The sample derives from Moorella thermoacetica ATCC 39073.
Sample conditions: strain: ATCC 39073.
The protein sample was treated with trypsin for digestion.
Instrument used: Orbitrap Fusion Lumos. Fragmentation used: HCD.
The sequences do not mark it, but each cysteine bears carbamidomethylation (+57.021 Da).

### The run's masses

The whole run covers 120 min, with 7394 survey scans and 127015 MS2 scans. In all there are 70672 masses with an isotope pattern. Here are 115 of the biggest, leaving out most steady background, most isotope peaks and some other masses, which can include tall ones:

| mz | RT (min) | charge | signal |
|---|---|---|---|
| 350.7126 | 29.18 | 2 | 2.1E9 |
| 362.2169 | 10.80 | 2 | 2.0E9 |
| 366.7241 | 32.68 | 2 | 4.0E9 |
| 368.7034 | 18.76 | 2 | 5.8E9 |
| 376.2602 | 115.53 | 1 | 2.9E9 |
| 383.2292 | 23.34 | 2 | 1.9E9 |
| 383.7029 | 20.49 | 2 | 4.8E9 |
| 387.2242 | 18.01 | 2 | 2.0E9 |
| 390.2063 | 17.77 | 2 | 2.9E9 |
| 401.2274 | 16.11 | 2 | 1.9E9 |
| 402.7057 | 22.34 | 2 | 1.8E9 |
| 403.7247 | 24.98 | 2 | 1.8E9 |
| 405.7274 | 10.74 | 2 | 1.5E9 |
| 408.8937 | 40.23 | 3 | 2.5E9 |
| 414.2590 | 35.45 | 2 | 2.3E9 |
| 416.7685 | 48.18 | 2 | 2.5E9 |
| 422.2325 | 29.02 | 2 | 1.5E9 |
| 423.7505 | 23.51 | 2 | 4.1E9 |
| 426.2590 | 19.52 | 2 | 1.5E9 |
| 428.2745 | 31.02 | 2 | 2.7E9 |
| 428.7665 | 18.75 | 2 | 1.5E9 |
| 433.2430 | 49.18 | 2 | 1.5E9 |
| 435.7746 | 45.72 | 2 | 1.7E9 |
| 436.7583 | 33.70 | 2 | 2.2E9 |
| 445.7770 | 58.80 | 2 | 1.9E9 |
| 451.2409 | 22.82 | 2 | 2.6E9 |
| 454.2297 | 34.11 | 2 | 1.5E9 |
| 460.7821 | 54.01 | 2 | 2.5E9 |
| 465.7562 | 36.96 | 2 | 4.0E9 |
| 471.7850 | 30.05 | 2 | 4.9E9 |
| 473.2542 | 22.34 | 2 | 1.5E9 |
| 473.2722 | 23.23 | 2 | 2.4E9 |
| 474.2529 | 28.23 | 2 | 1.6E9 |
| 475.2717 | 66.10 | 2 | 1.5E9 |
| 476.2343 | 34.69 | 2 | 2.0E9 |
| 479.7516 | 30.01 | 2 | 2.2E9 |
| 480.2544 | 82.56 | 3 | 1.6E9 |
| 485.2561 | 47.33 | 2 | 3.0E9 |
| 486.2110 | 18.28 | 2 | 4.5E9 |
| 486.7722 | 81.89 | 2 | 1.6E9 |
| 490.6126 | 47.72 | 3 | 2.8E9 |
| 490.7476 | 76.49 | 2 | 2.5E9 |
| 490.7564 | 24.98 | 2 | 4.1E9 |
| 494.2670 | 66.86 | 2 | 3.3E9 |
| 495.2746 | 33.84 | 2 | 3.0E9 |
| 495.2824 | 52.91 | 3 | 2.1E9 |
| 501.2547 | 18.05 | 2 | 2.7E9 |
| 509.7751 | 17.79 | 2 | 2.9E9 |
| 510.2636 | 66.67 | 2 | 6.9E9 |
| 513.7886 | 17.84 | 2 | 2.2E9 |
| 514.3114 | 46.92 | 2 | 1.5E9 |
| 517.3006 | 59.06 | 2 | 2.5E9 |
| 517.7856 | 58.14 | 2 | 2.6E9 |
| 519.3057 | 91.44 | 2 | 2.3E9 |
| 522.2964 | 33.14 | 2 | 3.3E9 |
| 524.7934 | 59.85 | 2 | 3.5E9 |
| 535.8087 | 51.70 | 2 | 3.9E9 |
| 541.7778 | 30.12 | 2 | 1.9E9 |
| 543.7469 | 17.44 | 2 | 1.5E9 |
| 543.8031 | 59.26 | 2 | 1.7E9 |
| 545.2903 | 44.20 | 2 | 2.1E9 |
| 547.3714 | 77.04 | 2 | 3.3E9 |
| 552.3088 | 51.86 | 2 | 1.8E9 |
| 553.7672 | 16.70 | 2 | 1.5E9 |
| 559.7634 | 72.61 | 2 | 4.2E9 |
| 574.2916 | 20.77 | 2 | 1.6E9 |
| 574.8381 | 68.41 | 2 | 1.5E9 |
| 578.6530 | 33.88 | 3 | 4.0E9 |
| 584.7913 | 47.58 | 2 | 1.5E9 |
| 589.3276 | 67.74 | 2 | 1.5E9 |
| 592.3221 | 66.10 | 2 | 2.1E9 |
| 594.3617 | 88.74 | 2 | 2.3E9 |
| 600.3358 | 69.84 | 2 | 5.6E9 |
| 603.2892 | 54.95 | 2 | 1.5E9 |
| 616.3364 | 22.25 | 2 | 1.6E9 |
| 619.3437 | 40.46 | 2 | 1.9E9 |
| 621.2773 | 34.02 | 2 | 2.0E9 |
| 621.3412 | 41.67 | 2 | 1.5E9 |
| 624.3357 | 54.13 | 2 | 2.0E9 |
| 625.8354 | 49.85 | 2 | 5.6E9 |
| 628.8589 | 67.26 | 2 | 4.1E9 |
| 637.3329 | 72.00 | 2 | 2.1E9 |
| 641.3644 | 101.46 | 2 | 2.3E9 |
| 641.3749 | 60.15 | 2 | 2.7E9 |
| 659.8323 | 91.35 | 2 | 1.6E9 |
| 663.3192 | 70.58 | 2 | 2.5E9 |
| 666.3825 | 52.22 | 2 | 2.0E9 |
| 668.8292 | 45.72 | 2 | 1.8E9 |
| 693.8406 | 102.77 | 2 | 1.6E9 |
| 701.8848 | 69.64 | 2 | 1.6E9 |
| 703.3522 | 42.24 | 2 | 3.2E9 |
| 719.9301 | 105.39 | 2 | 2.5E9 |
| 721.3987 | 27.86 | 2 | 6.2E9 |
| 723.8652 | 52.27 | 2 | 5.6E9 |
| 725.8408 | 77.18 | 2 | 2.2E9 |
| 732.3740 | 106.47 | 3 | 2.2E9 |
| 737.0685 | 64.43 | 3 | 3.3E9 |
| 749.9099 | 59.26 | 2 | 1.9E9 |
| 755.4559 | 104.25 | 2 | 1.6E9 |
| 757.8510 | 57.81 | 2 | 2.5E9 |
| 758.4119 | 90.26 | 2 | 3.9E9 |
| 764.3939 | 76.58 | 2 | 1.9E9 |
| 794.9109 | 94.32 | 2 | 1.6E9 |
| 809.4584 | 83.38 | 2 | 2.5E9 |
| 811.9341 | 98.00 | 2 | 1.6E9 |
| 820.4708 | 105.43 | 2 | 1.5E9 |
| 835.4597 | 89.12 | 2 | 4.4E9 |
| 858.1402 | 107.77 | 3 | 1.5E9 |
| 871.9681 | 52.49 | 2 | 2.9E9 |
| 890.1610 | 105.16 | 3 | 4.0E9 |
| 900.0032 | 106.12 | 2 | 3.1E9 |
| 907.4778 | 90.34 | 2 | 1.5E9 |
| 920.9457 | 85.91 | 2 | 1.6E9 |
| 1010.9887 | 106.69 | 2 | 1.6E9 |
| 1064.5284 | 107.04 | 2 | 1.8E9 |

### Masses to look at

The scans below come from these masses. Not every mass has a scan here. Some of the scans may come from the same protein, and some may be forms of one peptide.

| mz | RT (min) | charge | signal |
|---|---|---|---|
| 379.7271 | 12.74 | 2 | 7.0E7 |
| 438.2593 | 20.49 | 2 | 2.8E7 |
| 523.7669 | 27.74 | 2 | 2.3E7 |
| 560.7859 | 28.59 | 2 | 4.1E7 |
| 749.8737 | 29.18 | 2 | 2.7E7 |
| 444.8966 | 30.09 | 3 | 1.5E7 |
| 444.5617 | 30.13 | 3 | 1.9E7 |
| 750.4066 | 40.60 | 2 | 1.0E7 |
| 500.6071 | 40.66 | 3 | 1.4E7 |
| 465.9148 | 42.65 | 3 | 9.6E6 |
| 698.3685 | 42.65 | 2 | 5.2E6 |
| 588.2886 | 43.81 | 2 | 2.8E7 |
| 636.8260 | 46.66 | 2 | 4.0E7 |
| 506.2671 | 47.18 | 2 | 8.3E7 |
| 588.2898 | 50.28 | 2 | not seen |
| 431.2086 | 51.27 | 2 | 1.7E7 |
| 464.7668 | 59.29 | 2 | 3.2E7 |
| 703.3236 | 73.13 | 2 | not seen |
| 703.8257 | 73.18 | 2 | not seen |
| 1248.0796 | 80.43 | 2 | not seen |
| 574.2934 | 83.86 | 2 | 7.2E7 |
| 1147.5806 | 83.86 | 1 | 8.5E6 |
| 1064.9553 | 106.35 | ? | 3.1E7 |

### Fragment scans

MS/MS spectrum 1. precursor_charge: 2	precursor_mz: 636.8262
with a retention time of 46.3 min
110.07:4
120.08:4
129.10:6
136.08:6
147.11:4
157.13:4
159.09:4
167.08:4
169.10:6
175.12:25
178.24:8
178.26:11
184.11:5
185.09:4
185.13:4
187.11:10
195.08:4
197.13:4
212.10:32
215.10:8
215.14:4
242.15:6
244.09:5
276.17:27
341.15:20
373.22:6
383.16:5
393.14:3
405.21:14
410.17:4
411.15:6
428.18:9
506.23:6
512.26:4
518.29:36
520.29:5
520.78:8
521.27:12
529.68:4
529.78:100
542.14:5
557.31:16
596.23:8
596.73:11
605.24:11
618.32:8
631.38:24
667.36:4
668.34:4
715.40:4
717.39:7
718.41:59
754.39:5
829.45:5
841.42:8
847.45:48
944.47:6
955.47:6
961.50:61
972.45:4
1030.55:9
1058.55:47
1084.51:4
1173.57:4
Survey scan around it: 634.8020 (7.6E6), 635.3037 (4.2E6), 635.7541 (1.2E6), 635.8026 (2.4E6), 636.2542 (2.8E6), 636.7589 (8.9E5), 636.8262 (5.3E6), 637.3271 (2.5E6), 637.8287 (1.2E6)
Putative peptide: VDPNESILETR (confidence 0.99)
Peak identities:
  175.12 y1
  184.11 internal PN-CO
  187.11 a2
  212.10 internal PN
  215.10 b2
  244.09 internal NE
  276.17 y2
  341.15 internal PNE
  405.21 y3
  428.18 internal PNES
  518.29 y4
  520.78 y9-H2O(2+)
  521.27 y9-NH3(2+)
  529.78 y9(2+)
  631.38 y5
  718.41 y6
  829.45 y7-H2O
  847.45 y7
  944.47 y8-NH3
  961.50 y8
  1058.55 y9
  1173.57 y10

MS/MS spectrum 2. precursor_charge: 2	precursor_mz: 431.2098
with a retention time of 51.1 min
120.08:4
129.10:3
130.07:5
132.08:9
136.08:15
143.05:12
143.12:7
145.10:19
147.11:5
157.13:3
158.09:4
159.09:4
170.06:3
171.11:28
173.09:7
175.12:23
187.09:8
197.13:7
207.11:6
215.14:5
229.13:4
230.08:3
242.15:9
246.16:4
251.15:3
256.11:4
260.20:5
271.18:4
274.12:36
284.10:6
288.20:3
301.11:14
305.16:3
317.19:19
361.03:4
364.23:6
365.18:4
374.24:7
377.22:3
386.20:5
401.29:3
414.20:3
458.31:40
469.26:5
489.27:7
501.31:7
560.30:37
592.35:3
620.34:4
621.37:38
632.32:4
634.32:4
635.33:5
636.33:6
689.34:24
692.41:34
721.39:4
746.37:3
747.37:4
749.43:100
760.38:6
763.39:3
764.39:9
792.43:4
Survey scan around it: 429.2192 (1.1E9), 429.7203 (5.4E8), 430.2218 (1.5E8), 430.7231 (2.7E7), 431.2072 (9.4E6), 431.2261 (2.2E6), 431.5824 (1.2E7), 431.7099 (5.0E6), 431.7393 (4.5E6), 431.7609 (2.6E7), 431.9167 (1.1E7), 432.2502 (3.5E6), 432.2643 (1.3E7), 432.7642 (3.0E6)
Putative peptide: DWADNLK (confidence 0.99)
Peak identities:
  129.10 y1-H2O
  147.11 y1
  159.09 imm W
  260.20 y2
  274.12 a2
  284.10 b2-H2O
  365.18 y6-NH3(2+)
  374.24 y3
  489.27 y4
  560.30 y5
Looks chimeric with: LGAYGLIR, charge 2, m/z 431.76; its peaks: b2 171.11, y1 175.12, b3 242.15, y2 288.20, y3 401.29, y4 458.31, y5 621.37, y6 692.41, y7 749.43

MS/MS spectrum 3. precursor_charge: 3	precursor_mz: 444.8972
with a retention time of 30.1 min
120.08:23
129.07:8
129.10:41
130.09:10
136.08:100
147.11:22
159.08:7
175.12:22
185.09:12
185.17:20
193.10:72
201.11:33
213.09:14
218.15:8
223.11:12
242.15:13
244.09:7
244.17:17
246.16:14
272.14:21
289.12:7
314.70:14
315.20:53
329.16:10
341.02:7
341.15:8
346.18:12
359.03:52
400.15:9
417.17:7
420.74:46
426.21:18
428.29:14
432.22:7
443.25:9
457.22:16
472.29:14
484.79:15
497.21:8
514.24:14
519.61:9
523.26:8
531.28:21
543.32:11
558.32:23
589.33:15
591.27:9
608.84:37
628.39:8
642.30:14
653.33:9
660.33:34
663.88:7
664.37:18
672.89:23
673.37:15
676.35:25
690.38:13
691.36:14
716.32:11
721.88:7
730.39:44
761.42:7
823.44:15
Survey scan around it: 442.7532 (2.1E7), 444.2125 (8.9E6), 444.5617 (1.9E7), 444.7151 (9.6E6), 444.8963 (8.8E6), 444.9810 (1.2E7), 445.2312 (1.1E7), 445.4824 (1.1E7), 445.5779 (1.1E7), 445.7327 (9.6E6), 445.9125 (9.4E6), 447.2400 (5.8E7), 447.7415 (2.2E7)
Putative peptide: RDGQGQFDLPAK picked at isotope +1 (confidence 0.99)
Peak identities:
  120.08 imm F
  129.10 y1-H2O
  130.09 y1-NH3
  147.11 y1
  218.15 y2
  272.14 b2
  315.20 y3
  329.16 b3
  428.29 y4
  457.22 b4
  497.21 b5-NH3
  514.24 b5
  543.32 y5
  642.30 b6
  690.38 y6

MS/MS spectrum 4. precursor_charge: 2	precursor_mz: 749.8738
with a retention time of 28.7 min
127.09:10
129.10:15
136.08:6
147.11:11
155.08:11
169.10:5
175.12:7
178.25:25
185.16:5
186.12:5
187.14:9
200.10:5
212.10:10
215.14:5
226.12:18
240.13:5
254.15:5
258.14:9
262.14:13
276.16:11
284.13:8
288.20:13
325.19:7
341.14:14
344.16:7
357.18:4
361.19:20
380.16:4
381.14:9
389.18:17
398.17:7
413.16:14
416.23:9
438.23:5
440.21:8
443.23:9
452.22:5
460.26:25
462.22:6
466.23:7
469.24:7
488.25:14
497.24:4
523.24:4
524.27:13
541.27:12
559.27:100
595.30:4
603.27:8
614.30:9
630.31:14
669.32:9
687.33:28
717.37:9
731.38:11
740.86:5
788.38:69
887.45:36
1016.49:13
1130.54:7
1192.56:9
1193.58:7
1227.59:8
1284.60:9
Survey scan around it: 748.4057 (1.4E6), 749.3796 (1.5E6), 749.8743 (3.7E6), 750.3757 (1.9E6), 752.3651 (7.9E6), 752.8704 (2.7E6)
Putative peptide: LTGPNEVTGAPGEEK (confidence 0.99)
Peak identities:
  127.09 internal GP-CO
  129.10 y1-H2O
  147.11 y1
  155.08 internal GP
  169.10 internal AP
  187.14 a2
  212.10 internal PN
  215.14 b2
  226.12 internal GAP
  254.15 b3-H2O
  258.14 y2-H2O
  276.16 y2
  284.13 internal PGE
  341.14 internal PNE
  398.17 internal GPNE
  413.16 internal PGEE
  440.21 internal PNEV
  462.22 y4
  466.23 b5-NH3
  541.27 y5-H2O
  559.27 y5
  614.30 y12(2+)
  630.31 y6
  669.32 y7-H2O
  687.33 y7
  740.86 precursor-H2O(2+)
  788.38 y8
  887.45 y9
  1016.49 y10
  1130.54 y11
  1227.59 y12
  1284.60 y13

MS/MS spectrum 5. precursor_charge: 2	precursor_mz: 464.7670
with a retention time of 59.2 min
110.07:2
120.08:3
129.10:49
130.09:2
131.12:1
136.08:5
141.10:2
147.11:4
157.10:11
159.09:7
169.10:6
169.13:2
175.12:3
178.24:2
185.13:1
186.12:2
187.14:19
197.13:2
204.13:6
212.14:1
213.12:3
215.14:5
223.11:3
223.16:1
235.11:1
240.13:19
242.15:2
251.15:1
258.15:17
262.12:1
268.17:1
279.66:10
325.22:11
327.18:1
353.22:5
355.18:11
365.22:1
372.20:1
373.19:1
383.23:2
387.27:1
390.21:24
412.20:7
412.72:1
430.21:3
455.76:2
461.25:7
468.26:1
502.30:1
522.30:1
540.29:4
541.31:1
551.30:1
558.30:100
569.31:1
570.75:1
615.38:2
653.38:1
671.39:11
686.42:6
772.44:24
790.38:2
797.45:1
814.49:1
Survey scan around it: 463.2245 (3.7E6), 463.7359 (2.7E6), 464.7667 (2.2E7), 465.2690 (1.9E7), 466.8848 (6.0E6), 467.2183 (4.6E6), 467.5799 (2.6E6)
Putative peptide: GVTLPAWGK (confidence 0.99)
Peak identities:
  129.10 a2
  130.09 y1-NH3
  141.10 internal PA-CO
  147.11 y1
  157.10 b2
  159.09 imm W
  169.10 internal PA
  186.12 y2-H2O
  187.14 internal TL-CO
  197.13 internal TL-H2O
  204.13 y2
  215.14 internal TL
  240.13 b3-H2O
  258.15 b3
  279.66 y5(2+)
  353.22 b4-H2O
  355.18 internal PAW
  373.19 y3-NH3
  383.23 internal TLPA
  390.21 y3
  412.20 internal PAWG
  455.76 precursor-H2O(2+)
  461.25 y4
  468.26 internal LPAW
  558.30 y5
  671.39 y6
  772.44 y7
Looks chimeric with: LQALDLVR, charge 2, m/z 464.28; its peaks: y1 175.12, b2 242.15, y3 387.27, y4 502.30, y5 615.38, y6 686.42

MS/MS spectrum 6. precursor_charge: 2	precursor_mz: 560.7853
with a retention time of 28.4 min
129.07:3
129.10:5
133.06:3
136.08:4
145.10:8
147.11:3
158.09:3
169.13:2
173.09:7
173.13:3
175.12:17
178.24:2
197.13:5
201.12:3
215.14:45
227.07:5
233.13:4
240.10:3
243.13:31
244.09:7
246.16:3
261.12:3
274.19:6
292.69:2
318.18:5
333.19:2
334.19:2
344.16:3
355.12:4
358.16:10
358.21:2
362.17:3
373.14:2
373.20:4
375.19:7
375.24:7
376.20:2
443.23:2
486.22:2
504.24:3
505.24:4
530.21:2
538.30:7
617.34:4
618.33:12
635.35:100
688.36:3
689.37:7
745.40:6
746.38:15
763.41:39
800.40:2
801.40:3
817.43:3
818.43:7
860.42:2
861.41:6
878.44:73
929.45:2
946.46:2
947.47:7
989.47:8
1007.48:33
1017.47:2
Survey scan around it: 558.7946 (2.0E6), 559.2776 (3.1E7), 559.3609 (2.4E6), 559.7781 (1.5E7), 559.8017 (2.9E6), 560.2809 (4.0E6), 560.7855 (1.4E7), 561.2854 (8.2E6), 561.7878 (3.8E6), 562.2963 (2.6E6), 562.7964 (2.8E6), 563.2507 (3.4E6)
Putative peptide: IEDQPYTVR (confidence 0.99)
Peak identities:
  136.08 imm Y
  158.09 y1-NH3
  173.13 internal TV-CO
  175.12 y1
  201.12 internal TV
  215.14 a2
  233.13 internal PY-CO
  243.13 b2
  244.09 internal DQ
  261.12 internal PY
  274.19 y2
  318.18 y5(2+)
  344.16 internal PYT-H2O
  355.12 internal EDQ-H2O
  358.16 b3
  358.21 y3-NH3
  362.17 internal PYT
  373.14 internal EDQ
  373.20 y6-H2O(2+)
  375.24 y3
  486.22 b4
  504.24 y8(2+)
  538.30 y4
  617.34 y5-H2O
  618.33 y5-NH3
  635.35 y5
  745.40 y6-H2O
  746.38 y6-NH3
  763.41 y6
  860.42 y7-H2O
  861.41 y7-NH3
  878.44 y7
  989.47 y8-H2O
  1007.48 y8

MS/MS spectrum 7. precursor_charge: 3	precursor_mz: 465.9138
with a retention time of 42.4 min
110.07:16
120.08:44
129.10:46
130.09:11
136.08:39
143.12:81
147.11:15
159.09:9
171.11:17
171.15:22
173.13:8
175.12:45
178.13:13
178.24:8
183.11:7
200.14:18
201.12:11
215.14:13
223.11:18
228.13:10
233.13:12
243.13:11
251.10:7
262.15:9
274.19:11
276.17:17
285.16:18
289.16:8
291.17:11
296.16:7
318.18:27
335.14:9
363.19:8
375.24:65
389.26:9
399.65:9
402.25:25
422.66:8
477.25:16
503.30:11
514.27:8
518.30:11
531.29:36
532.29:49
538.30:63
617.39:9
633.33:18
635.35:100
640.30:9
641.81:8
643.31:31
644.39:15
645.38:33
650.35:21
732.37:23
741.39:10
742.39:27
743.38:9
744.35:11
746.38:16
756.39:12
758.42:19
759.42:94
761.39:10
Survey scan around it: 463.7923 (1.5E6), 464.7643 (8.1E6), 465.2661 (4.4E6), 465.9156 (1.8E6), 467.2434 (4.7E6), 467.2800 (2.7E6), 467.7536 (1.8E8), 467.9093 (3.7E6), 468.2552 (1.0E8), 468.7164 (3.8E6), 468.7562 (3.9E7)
Against scan 6, this peptide measures about 275.16 Da heavier. Recurring here: that scan's y1, y2, y3, y4, y5 and y5(2+). Moved by the same mass: that scan's b2 to 518.30 (b4 here), b3 to 633.33 (b5 here), b4 to 761.39 (b6 here).
Putative peptide: FKIEDQPYTVR (confidence 0.99)
Peak identities:
  120.08 imm F
  136.08 imm Y
  175.12 y1
  274.19 y2
  276.17 b2
  318.18 y5(2+)
  375.24 y3
  389.26 b3
  518.30 b4
  538.30 y4
  633.33 b5
  635.35 y5
  743.38 b6-H2O
  744.35 b6-NH3
  746.38 y6-NH3
  761.39 b6
Looks chimeric with: GINLEINR, charge 2, m/z 464.76; its peaks: b2 171.11, b3 285.16, y2 289.16, y3 402.25, y4 531.29, y6 758.42

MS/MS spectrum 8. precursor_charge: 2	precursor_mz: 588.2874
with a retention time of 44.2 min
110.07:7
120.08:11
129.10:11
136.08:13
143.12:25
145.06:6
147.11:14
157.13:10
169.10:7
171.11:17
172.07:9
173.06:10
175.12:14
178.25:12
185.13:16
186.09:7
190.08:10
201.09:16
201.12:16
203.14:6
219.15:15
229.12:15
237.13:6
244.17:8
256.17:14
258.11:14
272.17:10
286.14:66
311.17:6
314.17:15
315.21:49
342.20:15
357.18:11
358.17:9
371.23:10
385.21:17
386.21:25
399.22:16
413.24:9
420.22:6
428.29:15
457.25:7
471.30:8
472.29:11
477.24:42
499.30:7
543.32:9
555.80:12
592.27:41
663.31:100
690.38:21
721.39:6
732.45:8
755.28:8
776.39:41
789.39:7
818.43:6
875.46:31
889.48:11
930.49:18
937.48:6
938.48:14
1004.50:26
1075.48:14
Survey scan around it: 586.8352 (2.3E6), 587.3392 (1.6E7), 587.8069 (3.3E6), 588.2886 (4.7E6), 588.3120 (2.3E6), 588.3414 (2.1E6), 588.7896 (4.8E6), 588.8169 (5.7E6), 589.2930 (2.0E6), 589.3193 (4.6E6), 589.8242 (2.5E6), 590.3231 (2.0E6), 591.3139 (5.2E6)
Putative peptide: DGQGQFDLPAK (confidence 0.99)
Peak identities:
  120.08 imm F
  129.10 y1-H2O
  145.06 a2
  147.11 y1
  173.06 b2
  201.12 y2-NH3
  315.21 y3
  428.29 y4
  543.32 y5
  690.38 y6
  818.43 y7
  875.46 y8
Looks chimeric with: AVDLLADGASSR, charge 2, m/z 587.81; its peaks: b2 171.11, y1 175.12, b3 286.14, b4 399.22, y4 420.22, y5 477.24, y6 592.27, y7 663.31, y8 776.39, y9 889.48, y10 1004.50

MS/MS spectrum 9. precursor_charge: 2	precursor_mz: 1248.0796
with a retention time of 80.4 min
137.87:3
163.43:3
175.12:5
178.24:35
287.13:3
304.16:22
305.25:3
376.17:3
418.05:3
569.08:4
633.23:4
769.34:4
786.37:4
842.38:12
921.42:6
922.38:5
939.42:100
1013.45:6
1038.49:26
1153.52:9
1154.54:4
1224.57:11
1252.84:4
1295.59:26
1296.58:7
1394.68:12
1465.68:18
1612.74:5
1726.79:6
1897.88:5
Putative peptide: LSDGPQGNNFAVAADVPPYYDER (confidence 0.99)
Peak identities:
  175.12 y1
  287.13 y2-NH3
  304.16 y2
  769.34 b8
  842.38 y6
  921.42 y7-H2O
  922.38 y7-NH3
  939.42 y7
  1013.45 b10-NH3
  1038.49 y8
  1153.52 y9
  1224.57 y10
  1295.59 y11
  1394.68 y12
  1465.68 y13
  1612.74 y14
  1726.79 y15
  1897.88 y17

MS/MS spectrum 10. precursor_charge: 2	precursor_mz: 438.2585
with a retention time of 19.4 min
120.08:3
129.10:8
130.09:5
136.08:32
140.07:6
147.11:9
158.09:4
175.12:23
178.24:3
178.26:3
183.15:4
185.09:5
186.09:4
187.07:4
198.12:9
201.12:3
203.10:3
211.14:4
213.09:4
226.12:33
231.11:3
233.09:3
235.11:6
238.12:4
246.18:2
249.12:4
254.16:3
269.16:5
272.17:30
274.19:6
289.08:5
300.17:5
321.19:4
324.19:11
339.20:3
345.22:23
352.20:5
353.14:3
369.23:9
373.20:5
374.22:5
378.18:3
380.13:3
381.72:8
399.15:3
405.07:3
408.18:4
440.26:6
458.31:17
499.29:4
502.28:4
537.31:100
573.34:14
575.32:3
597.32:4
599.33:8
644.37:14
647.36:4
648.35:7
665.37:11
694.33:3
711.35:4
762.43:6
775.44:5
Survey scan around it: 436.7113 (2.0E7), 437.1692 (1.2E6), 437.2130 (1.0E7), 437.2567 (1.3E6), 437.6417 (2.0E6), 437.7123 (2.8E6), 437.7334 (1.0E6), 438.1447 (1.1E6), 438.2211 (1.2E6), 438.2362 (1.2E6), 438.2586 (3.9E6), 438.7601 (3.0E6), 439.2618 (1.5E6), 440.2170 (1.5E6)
Putative peptide: IPQPAPPR (confidence 0.99)
Peak identities:
  158.09 y1-NH3
  175.12 y1
  183.15 a2
  198.12 internal PQ-CO
  211.14 b2
  226.12 internal PQ
  254.16 y2-H2O
  269.16 y5(2+)
  272.17 y2
  321.19 b3-H2O
  339.20 b3
  352.20 y3-NH3
  369.23 y3
  373.20 y7-NH3(2+)
  381.72 y7(2+)
  440.26 y4
  537.31 y5
  648.35 y6-NH3
  665.37 y6
  762.43 y7
Looks chimeric with: ETADIAVR, charge 2, m/z 437.74; its peaks: y2 274.19, y3 345.22, y4 458.31, y5 573.34, y6 644.37

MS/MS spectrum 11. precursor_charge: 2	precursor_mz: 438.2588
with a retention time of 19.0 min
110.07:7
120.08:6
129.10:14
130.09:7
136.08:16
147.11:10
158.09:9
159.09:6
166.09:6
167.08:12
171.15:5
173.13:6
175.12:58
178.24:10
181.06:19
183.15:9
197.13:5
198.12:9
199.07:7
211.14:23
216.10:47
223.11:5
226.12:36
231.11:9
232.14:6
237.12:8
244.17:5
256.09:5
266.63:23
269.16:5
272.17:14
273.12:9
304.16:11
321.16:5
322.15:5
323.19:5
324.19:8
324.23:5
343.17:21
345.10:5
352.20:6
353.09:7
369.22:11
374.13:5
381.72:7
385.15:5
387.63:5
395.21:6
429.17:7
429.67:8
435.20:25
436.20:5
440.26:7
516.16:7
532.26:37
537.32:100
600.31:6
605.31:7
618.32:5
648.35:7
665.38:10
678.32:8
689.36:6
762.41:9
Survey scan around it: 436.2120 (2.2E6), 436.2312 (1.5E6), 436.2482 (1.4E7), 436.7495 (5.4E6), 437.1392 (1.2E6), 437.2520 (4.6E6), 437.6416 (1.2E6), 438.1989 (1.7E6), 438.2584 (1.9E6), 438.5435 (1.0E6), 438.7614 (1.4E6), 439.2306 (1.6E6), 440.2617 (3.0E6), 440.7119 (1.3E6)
The same precursor as scan 10 and at about the same time. Recurring here: that scan's y1, y2, y3, y4, y5, y5(2+), y6 and y7(2+).
Putative peptide: IPQPAPPR (confidence 0.99)
Peak identities:
  158.09 y1-NH3
  175.12 y1
  183.15 a2
  211.14 b2
  269.16 y5(2+)
  272.17 y2
  352.20 y3-NH3
  369.22 y3
  381.72 y7(2+)
  440.26 y4
  537.32 y5
  648.35 y6-NH3
  665.38 y6

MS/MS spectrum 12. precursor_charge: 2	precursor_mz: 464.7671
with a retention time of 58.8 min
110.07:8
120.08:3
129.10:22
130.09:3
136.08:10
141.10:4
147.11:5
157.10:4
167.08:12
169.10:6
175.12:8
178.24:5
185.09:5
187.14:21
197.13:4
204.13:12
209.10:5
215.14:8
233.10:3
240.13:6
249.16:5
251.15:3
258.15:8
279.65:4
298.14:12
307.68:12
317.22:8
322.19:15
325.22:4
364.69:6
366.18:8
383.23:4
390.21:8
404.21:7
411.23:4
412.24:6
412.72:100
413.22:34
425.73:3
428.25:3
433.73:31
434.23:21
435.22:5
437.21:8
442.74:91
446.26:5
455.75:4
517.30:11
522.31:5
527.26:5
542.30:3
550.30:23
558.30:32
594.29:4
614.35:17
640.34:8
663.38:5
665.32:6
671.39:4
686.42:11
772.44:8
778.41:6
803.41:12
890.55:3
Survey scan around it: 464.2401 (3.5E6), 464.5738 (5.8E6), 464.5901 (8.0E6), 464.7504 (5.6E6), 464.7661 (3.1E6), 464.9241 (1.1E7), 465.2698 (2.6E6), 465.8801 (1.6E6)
Same precursor as scan 5 and at about the same time. The peaks in common include scan 5's b3, y1, y2, y3, y5, y5(2+), y6 and y7.
Putative peptide: GVTLPAWGK (confidence 0.99)
Peak identities:
  129.10 a2
  130.09 y1-NH3
  147.11 y1
  157.10 b2
  204.13 y2
  240.13 b3-H2O
  258.15 b3
  279.65 y5(2+)
  390.21 y3
  558.30 y5
  671.39 y6
  772.44 y7
Looks chimeric with: IAHLDIDPAEIGK, charge 3, m/z 464.59; its peaks: y3 317.22, b3 322.19, y4 446.26, y5 517.30, b5 550.30, y6 614.35, b6 663.38, b7 778.41

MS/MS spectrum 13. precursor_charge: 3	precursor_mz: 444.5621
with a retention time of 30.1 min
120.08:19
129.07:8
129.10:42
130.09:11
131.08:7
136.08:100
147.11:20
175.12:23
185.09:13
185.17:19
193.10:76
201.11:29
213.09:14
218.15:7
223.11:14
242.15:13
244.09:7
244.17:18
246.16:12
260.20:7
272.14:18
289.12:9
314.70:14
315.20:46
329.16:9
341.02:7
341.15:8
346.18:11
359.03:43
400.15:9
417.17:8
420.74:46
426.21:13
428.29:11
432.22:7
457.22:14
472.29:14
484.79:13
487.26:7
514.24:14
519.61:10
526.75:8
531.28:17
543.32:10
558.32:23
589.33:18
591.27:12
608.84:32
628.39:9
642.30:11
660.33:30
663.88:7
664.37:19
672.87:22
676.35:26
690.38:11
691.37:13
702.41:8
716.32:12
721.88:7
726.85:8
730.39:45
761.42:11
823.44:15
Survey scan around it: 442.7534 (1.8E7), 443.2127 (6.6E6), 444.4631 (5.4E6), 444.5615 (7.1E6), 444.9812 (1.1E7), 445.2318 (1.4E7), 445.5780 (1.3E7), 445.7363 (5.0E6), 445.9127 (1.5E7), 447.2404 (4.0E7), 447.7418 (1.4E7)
Compared with scan 8, this peptide measures about 156.10 Da heavier. The peaks in common include scan 8's y1, y3, y4, y5 and y6. Moved by the same mass: scan 8's b2 to 329.16 (b3 here).
Putative peptide: RDGQGQFDLPAK (confidence 0.99)
Peak identities:
  120.08 imm F
  129.10 y1-H2O
  130.09 y1-NH3
  147.11 y1
  218.15 y2
  272.14 b2
  315.20 y3
  329.16 b3
  428.29 y4
  457.22 b4
  514.24 b5
  543.32 y5
  642.30 b6
  690.38 y6

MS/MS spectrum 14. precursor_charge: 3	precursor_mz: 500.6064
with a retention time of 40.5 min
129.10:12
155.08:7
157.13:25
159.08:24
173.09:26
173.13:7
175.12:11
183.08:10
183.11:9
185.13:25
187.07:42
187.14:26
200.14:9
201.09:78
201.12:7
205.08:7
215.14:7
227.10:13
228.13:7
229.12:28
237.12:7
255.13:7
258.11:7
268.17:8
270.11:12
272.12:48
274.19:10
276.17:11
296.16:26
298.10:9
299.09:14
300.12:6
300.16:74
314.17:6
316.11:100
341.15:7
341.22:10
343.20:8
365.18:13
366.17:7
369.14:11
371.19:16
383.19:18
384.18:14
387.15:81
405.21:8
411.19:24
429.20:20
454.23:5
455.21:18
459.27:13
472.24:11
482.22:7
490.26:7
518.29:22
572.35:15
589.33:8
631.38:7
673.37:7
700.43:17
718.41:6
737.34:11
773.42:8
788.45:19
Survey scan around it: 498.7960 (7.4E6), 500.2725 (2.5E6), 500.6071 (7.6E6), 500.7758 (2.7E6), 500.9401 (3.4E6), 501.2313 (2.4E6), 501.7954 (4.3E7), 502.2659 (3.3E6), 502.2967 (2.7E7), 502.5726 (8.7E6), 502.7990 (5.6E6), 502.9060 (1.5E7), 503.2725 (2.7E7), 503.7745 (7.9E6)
Compared with scan 1, this peptide measures about 227.16 Da heavier. The peaks in common include scan 1's y1, y2, y3, y4, y5 and y6.
Putative peptide: VKVDPNESILETR (confidence 0.90)
Peak identities:
  175.12 y1
  276.17 y2
  383.19 b7-NH3(2+)
  405.21 y3
  518.29 y4
  631.38 y5
  718.41 y6

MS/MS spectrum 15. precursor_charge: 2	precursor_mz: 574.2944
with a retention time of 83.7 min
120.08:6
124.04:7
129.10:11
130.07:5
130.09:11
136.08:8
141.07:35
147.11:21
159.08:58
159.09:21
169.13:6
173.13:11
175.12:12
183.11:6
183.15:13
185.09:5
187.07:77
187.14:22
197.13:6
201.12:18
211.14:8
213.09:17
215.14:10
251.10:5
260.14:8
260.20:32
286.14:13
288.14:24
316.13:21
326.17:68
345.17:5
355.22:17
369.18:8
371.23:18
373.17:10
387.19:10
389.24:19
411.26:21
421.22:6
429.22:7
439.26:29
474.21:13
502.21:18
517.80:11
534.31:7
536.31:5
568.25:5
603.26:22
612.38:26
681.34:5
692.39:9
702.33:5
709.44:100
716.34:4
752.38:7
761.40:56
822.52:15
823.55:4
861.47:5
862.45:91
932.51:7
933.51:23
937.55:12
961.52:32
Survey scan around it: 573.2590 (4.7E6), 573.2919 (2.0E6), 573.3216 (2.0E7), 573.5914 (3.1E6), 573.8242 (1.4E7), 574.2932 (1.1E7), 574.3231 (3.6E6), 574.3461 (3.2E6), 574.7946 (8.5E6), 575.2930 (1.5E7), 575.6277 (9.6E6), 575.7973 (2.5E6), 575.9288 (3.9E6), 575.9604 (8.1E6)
Putative peptide: GEVTWWEIK (confidence 0.99)
Peak identities:
  129.10 y1-H2O
  130.09 y1-NH3
  147.11 y1
  159.08 a2
  159.09 imm W
  187.07 b2
  260.20 y2
  286.14 b3
  371.23 y3-H2O
  387.19 b4
  389.24 y3
  429.22 internal WEI
  474.21 internal TWW
  502.21 internal WWE
  603.26 internal TWWE
  761.40 y5
  862.45 y6
  961.52 y7

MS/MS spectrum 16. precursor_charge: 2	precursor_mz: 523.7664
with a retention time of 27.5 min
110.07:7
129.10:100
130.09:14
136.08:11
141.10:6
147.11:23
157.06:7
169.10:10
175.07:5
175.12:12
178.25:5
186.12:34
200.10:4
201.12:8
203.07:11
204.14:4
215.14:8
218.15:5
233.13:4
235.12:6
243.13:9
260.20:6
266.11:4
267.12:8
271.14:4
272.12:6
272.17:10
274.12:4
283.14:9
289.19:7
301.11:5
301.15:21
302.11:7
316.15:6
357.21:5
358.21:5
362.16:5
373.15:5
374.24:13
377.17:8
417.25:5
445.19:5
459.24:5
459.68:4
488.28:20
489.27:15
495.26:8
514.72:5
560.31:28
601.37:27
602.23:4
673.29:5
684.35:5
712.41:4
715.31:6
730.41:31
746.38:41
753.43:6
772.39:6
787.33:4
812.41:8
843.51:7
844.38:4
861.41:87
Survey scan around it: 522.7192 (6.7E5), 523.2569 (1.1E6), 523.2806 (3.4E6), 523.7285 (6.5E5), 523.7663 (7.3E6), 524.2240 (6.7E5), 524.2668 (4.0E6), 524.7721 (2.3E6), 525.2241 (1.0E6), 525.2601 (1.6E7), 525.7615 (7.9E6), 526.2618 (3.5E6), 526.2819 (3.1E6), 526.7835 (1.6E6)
Relative to scan 2, this peptide measures about 185.11 Da heavier. The peaks in common include scan 2's y1, y2, y3, y4 and y5.
Putative peptide: GKDWADNLK (confidence 0.99)
Peak identities:
  129.10 y1-H2O
  130.09 y1-NH3
  147.11 y1
  169.10 b2-NH3
  186.12 b2
  260.20 y2
  274.12 internal DW-CO
  283.14 b3-H2O
  301.11 internal ADN
  301.15 b3
  302.11 internal DW
  357.21 y3-NH3
  373.15 internal DWA
  374.24 y3
  489.27 y4
  495.26 y8(2+)
  560.31 y5
  746.38 y6
  787.33 b7
  844.38 y7-NH3
  861.41 y7

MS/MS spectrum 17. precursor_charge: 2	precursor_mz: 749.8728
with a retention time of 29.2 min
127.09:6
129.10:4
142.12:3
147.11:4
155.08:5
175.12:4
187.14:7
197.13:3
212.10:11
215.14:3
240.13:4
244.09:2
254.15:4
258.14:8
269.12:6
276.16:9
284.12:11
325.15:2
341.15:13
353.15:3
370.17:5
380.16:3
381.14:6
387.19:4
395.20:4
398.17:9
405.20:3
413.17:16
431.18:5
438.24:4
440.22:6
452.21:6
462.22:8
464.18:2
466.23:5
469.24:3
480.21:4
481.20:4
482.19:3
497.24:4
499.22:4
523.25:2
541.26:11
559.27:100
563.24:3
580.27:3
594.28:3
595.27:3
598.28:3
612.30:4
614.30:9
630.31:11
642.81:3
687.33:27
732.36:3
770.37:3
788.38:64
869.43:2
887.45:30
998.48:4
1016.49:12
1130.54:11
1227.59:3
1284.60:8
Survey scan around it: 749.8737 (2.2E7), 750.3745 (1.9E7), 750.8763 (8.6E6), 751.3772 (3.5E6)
The same precursor as scan 4 and at about the same time. Recurring here: that scan's y7, y8, y9, y10, y11, y12, y12(2+) and y13.
Putative peptide: LTGPNEVTGAPGEEK (confidence 0.99)
Peak identities:
  127.09 internal GP-CO
  129.10 y1-H2O
  147.11 y1
  155.08 internal GP
  187.14 a2
  197.13 b2-H2O
  212.10 internal PN
  215.14 b2
  244.09 internal NE
  254.15 b3-H2O
  258.14 y2-H2O
  269.12 internal GPN
  276.16 y2
  284.12 internal PGE
  341.15 internal PNE
  370.17 internal TGPN
  387.19 y3-H2O
  398.17 internal GPNE
  405.20 y3
  413.17 internal PGEE
  440.22 internal PNEV
  462.22 y4
  466.23 b5-NH3
  541.26 y5-H2O
  559.27 y5
  594.28 b6-H2O
  595.27 b6-NH3
  598.28 internal PNEVTG
  612.30 b6
  614.30 y12(2+)
  630.31 y6
  642.81 y13(2+)
  687.33 y7
  770.37 y8-H2O
  788.38 y8
  869.43 b9
  887.45 y9
  998.48 y10-H2O
  1016.49 y10
  1130.54 y11
  1227.59 y12
  1284.60 y13

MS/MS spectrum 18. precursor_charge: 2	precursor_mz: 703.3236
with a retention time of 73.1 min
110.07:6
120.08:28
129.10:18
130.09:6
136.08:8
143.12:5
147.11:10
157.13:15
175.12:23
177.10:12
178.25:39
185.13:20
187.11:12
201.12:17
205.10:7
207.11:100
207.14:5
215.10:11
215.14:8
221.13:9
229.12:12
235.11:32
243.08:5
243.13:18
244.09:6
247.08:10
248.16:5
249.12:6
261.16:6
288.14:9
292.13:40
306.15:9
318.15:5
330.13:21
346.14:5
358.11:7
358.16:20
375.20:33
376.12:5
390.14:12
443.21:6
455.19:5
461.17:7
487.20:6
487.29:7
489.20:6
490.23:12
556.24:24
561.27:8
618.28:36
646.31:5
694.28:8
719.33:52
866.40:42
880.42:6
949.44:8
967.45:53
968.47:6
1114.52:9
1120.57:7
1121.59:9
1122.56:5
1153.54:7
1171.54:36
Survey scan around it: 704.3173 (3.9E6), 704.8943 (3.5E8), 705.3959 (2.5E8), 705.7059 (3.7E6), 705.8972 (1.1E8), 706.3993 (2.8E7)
Putative peptide: SFGFTFTGADGGNK (confidence 0.99)
Peak identities:
  120.08 imm F
  129.10 y1-H2O
  130.09 y1-NH3
  147.11 y1
  177.10 internal FG-CO
  205.10 internal FG
  207.11 a2
  221.13 internal FT-CO
  235.11 b2
  244.09 internal GAD
  249.12 internal FT
  261.16 y2
  288.14 internal GFT-H2O
  292.13 b3
  306.15 internal GFT
  375.20 y4
  490.23 y5
  561.27 y6
  618.28 y7
  719.33 y8
  866.40 y9
  949.44 y10-H2O
  967.45 y10
  1114.52 y11
  1153.54 y12-H2O
  1171.54 y12

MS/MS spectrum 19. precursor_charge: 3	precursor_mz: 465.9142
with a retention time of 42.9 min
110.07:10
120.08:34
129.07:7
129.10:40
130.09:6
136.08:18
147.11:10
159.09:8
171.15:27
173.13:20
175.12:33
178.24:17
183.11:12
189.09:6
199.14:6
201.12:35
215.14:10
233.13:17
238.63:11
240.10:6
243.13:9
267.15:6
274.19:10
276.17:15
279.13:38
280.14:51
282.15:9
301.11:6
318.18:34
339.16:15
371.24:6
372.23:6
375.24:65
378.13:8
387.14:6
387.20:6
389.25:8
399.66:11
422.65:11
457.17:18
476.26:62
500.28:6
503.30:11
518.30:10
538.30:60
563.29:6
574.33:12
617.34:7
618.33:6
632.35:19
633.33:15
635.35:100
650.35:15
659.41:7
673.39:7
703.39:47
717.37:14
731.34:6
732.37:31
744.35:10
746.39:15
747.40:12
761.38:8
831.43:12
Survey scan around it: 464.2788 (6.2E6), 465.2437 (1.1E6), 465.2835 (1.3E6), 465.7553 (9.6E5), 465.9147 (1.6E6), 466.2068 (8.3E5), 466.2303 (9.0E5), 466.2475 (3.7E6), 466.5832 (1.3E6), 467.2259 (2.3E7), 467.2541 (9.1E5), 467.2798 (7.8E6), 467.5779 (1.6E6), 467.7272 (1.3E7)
Same precursor as scan 7 and at about the same time. The peaks in common include scan 7's b5, b6, y1, y2, y3, y4, y5 and y5(2+).
Putative peptide: FKIEDQPYTVR (confidence 0.99)
Peak identities:
  120.08 imm F
  136.08 imm Y
  175.12 y1
  274.19 y2
  276.17 b2
  318.18 y5(2+)
  371.24 b3-H2O
  372.23 b3-NH3
  375.24 y3
  389.25 b3
  500.28 b4-H2O
  518.30 b4
  538.30 y4
  617.34 y5-H2O
  633.33 b5
  635.35 y5
  744.35 b6-NH3
  746.39 y6-NH3
  761.38 b6

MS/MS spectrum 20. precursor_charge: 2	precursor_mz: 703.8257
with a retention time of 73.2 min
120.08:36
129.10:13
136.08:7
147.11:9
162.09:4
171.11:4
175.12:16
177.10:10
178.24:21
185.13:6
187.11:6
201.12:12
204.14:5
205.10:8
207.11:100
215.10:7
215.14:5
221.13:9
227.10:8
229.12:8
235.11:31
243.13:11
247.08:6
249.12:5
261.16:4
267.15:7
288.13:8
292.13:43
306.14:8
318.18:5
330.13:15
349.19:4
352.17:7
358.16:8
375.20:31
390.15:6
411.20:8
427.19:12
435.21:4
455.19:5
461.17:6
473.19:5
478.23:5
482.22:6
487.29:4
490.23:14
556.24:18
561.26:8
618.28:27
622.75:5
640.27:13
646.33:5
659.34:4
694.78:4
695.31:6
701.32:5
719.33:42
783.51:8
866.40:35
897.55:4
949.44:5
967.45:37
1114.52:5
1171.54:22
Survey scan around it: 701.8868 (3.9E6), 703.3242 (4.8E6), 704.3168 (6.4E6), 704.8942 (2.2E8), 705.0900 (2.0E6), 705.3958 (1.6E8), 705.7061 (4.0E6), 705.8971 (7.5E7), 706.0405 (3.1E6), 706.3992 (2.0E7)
Putative peptide: SFGFTFTGADGGNK picked at isotope +1 (confidence 0.99)
Peak identities:
  120.08 imm F
  129.10 y1-H2O
  147.11 y1
  177.10 internal FG-CO
  205.10 internal FG
  207.11 a2
  221.13 internal FT-CO
  235.11 b2
  249.12 internal FT
  261.16 y2
  288.13 internal GFT-H2O
  292.13 b3
  306.14 internal GFT
  318.18 y3
  352.17 internal FGF
  375.20 y4
  490.23 y5
  561.26 y6
  618.28 y7
  701.32 y8-H2O
  719.33 y8
  866.40 y9
  949.44 y10-H2O
  967.45 y10
  1114.52 y11
  1171.54 y12

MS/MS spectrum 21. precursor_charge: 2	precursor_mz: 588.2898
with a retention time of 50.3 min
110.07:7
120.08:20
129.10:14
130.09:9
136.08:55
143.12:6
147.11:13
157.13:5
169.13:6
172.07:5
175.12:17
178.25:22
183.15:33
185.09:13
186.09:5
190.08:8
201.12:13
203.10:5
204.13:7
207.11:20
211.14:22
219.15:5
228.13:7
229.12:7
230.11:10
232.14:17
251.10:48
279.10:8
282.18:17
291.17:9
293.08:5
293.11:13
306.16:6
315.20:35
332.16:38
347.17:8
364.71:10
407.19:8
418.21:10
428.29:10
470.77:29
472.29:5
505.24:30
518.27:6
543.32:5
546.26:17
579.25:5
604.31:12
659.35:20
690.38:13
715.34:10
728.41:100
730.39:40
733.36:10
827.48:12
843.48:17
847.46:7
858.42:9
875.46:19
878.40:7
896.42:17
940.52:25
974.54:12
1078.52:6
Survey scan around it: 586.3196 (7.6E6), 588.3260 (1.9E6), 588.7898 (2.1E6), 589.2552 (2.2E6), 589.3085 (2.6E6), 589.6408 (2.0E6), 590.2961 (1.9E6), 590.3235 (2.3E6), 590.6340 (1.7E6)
Same precursor as scan 8, but 6 min later. Shared peaks include that scan's y1, y3, y4, y5, y6 and y8.
Putative peptide: DGQGQFDLPAK (confidence 0.90)
Peak identities:
  120.08 imm F
  129.10 y1-H2O
  130.09 y1-NH3
  147.11 y1
  201.12 y2-NH3
  315.20 y3
  428.29 y4
  543.32 y5
  690.38 y6
  875.46 y8
Looks chimeric with: AYPLAIQADGR, charge 2, m/z 587.82; its peaks: y1 175.12, y2 232.14, b3 332.16, y3 347.17, y4 418.21, y5 546.26, y6 659.35, y7 730.39, y9 940.52

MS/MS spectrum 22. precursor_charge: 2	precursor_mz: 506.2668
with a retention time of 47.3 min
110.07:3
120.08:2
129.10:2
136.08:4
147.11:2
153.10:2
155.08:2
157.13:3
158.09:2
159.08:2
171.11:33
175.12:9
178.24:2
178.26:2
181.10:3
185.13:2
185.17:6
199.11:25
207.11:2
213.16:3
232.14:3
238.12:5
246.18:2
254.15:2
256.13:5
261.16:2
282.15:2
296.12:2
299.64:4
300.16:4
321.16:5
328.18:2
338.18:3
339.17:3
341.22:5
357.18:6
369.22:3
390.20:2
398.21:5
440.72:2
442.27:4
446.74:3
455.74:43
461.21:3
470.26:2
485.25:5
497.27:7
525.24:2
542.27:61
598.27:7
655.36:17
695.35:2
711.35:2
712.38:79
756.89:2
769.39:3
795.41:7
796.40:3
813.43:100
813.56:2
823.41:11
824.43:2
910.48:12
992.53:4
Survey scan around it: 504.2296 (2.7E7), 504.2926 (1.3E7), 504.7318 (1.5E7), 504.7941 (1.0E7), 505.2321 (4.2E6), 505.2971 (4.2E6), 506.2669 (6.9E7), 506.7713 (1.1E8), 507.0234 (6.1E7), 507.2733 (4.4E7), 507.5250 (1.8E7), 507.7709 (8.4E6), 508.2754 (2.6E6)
Putative peptide: TPTGIGFYR (confidence 0.99)
Peak identities:
  120.08 imm F
  136.08 imm Y
  158.09 y1-NH3
  159.08 internal TG
  171.11 a2
  175.12 y1
  181.10 b2-H2O
  199.11 b2
  238.12 internal PTG-H2O
  256.13 internal PTG
  282.15 b3-H2O
  300.16 b3
  321.16 y2-NH3
  328.18 y5(2+)
  338.18 y2
  339.17 b4-H2O
  357.18 b4
  369.22 internal PTGI
  398.21 y7-H2O(2+)
  442.27 a5
  446.74 y8-H2O(2+)
  455.74 y8(2+)
  470.26 b5
  485.25 y3
  497.27 precursor-H2O(2+)
  525.24 y4-NH3
  542.27 y4
  655.36 y5
  695.35 y6-NH3
  712.38 y6
  795.41 y7-H2O
  796.40 y7-NH3
  813.43 y7
  910.48 y8
Looks chimeric with: VLALDPGHQTPALIHNDGR, charge 4, m/z 506.77; its peaks: b2 213.16, y2 232.14, y4 461.21, y5 598.27, y6 711.35, y9 992.53

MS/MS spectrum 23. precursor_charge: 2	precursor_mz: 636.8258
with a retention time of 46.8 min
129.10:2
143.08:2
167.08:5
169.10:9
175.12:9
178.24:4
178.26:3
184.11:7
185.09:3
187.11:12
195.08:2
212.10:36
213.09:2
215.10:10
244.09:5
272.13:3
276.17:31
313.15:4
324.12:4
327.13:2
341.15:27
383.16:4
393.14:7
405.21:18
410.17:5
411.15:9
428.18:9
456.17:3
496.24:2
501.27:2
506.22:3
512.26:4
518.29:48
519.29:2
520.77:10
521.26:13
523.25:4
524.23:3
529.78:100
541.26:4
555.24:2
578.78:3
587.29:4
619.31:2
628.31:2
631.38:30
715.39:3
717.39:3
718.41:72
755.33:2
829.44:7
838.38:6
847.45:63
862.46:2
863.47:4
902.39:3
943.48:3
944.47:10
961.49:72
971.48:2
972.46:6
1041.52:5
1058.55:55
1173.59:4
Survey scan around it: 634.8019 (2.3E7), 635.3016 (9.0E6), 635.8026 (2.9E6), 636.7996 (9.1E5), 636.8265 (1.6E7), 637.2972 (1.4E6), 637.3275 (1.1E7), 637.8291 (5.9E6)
Same precursor as scan 1 and at about the same time. The peaks in common include that scan's y3, y4, y5, y6, y7, y8, y9 and y9(2+).
Putative peptide: VDPNESILETR (confidence 0.99)
Peak identities:
  175.12 y1
  184.11 internal PN-CO
  185.09 internal DP-CO
  187.11 a2
  212.10 internal PN
  213.09 internal DP
  215.10 b2
  244.09 internal NE
  276.17 y2
  327.13 internal DPN
  341.15 internal PNE
  405.21 y3
  428.18 internal PNES
  456.17 internal DPNE
  501.27 y4-NH3
  518.29 y4
  520.77 y9-H2O(2+)
  521.26 y9-NH3(2+)
  529.78 y9(2+)
  541.26 internal PNESI
  555.24 b5
  578.78 y10-NH3(2+)
  587.29 y10(2+)
  628.31 precursor-NH3(2+)
  631.38 y5
  718.41 y6
  829.44 y7-H2O
  847.45 y7
  943.48 y8-H2O
  944.47 y8-NH3
  961.49 y8
  1041.52 y9-NH3
  1058.55 y9

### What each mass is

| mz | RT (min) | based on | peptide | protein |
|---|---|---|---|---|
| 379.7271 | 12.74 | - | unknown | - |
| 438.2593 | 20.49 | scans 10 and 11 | IPQPAPPR | Uncharacterized protein (Q2RLN4) |
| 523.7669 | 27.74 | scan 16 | GKDWADNLK | Uncharacterized protein (Q2RLN4) |
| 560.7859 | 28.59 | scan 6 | IEDQPYTVR | Uncharacterized protein (Q2RLN4) |
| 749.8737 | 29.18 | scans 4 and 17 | LTGPNEVTGAPGEEK | Uncharacterized protein (Q2RLN4) |
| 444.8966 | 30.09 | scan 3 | RDGQGQFDLPAK picked at isotope +1 | Uncharacterized protein (Q2RLN4) |
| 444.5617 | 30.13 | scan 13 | RDGQGQFDLPAK | Uncharacterized protein (Q2RLN4) |
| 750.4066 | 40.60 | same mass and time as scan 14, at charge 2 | VKVDPNESILETR | Uncharacterized protein (Q2RLN4) |
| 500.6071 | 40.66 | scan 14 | VKVDPNESILETR | Uncharacterized protein (Q2RLN4) |
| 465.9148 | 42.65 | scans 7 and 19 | FKIEDQPYTVR | Uncharacterized protein (Q2RLN4) |
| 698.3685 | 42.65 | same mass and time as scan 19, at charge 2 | FKIEDQPYTVR | Uncharacterized protein (Q2RLN4) |
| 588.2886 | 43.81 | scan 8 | DGQGQFDLPAK | Uncharacterized protein (Q2RLN4) |
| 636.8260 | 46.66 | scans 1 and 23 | VDPNESILETR | Uncharacterized protein (Q2RLN4) |
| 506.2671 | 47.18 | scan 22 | TPTGIGFYR | Uncharacterized protein (Q2RLN4) |
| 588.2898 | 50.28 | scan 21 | DGQGQFDLPAK | Uncharacterized protein (Q2RLN4) |
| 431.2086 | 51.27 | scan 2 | DWADNLK | Uncharacterized protein (Q2RLN4) |
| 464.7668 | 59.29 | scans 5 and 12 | GVTLPAWGK | Uncharacterized protein (Q2RLN4) |
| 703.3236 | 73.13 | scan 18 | SFGFTFTGADGGNK | Uncharacterized protein (Q2RLN4) |
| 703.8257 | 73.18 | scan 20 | SFGFTFTGADGGNK picked at isotope +1 | Uncharacterized protein (Q2RLN4) |
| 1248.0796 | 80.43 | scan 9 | LSDGPQGNNFAVAADVPPYYDER | Uncharacterized protein (Q2RLN4) |
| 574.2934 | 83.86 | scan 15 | GEVTWWEIK | Uncharacterized protein (Q2RLN4) |
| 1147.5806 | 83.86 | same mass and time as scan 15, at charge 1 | GEVTWWEIK | Uncharacterized protein (Q2RLN4) |
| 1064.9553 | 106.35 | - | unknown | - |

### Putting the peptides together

- Scans 1, 2, 3, 4, 5, 6, 7, 8, 9, 10, 11, 12, 13, 14, 15, 16, 17, 18, 19, 20, 21, 22 and 23: 15 peptides of Uncharacterized protein (Moth_0321, Q2RLN4). These scans cover residues 225-265, 286-300, 322-342, 349-372, 453-466 and 544-560 of its 681 residues.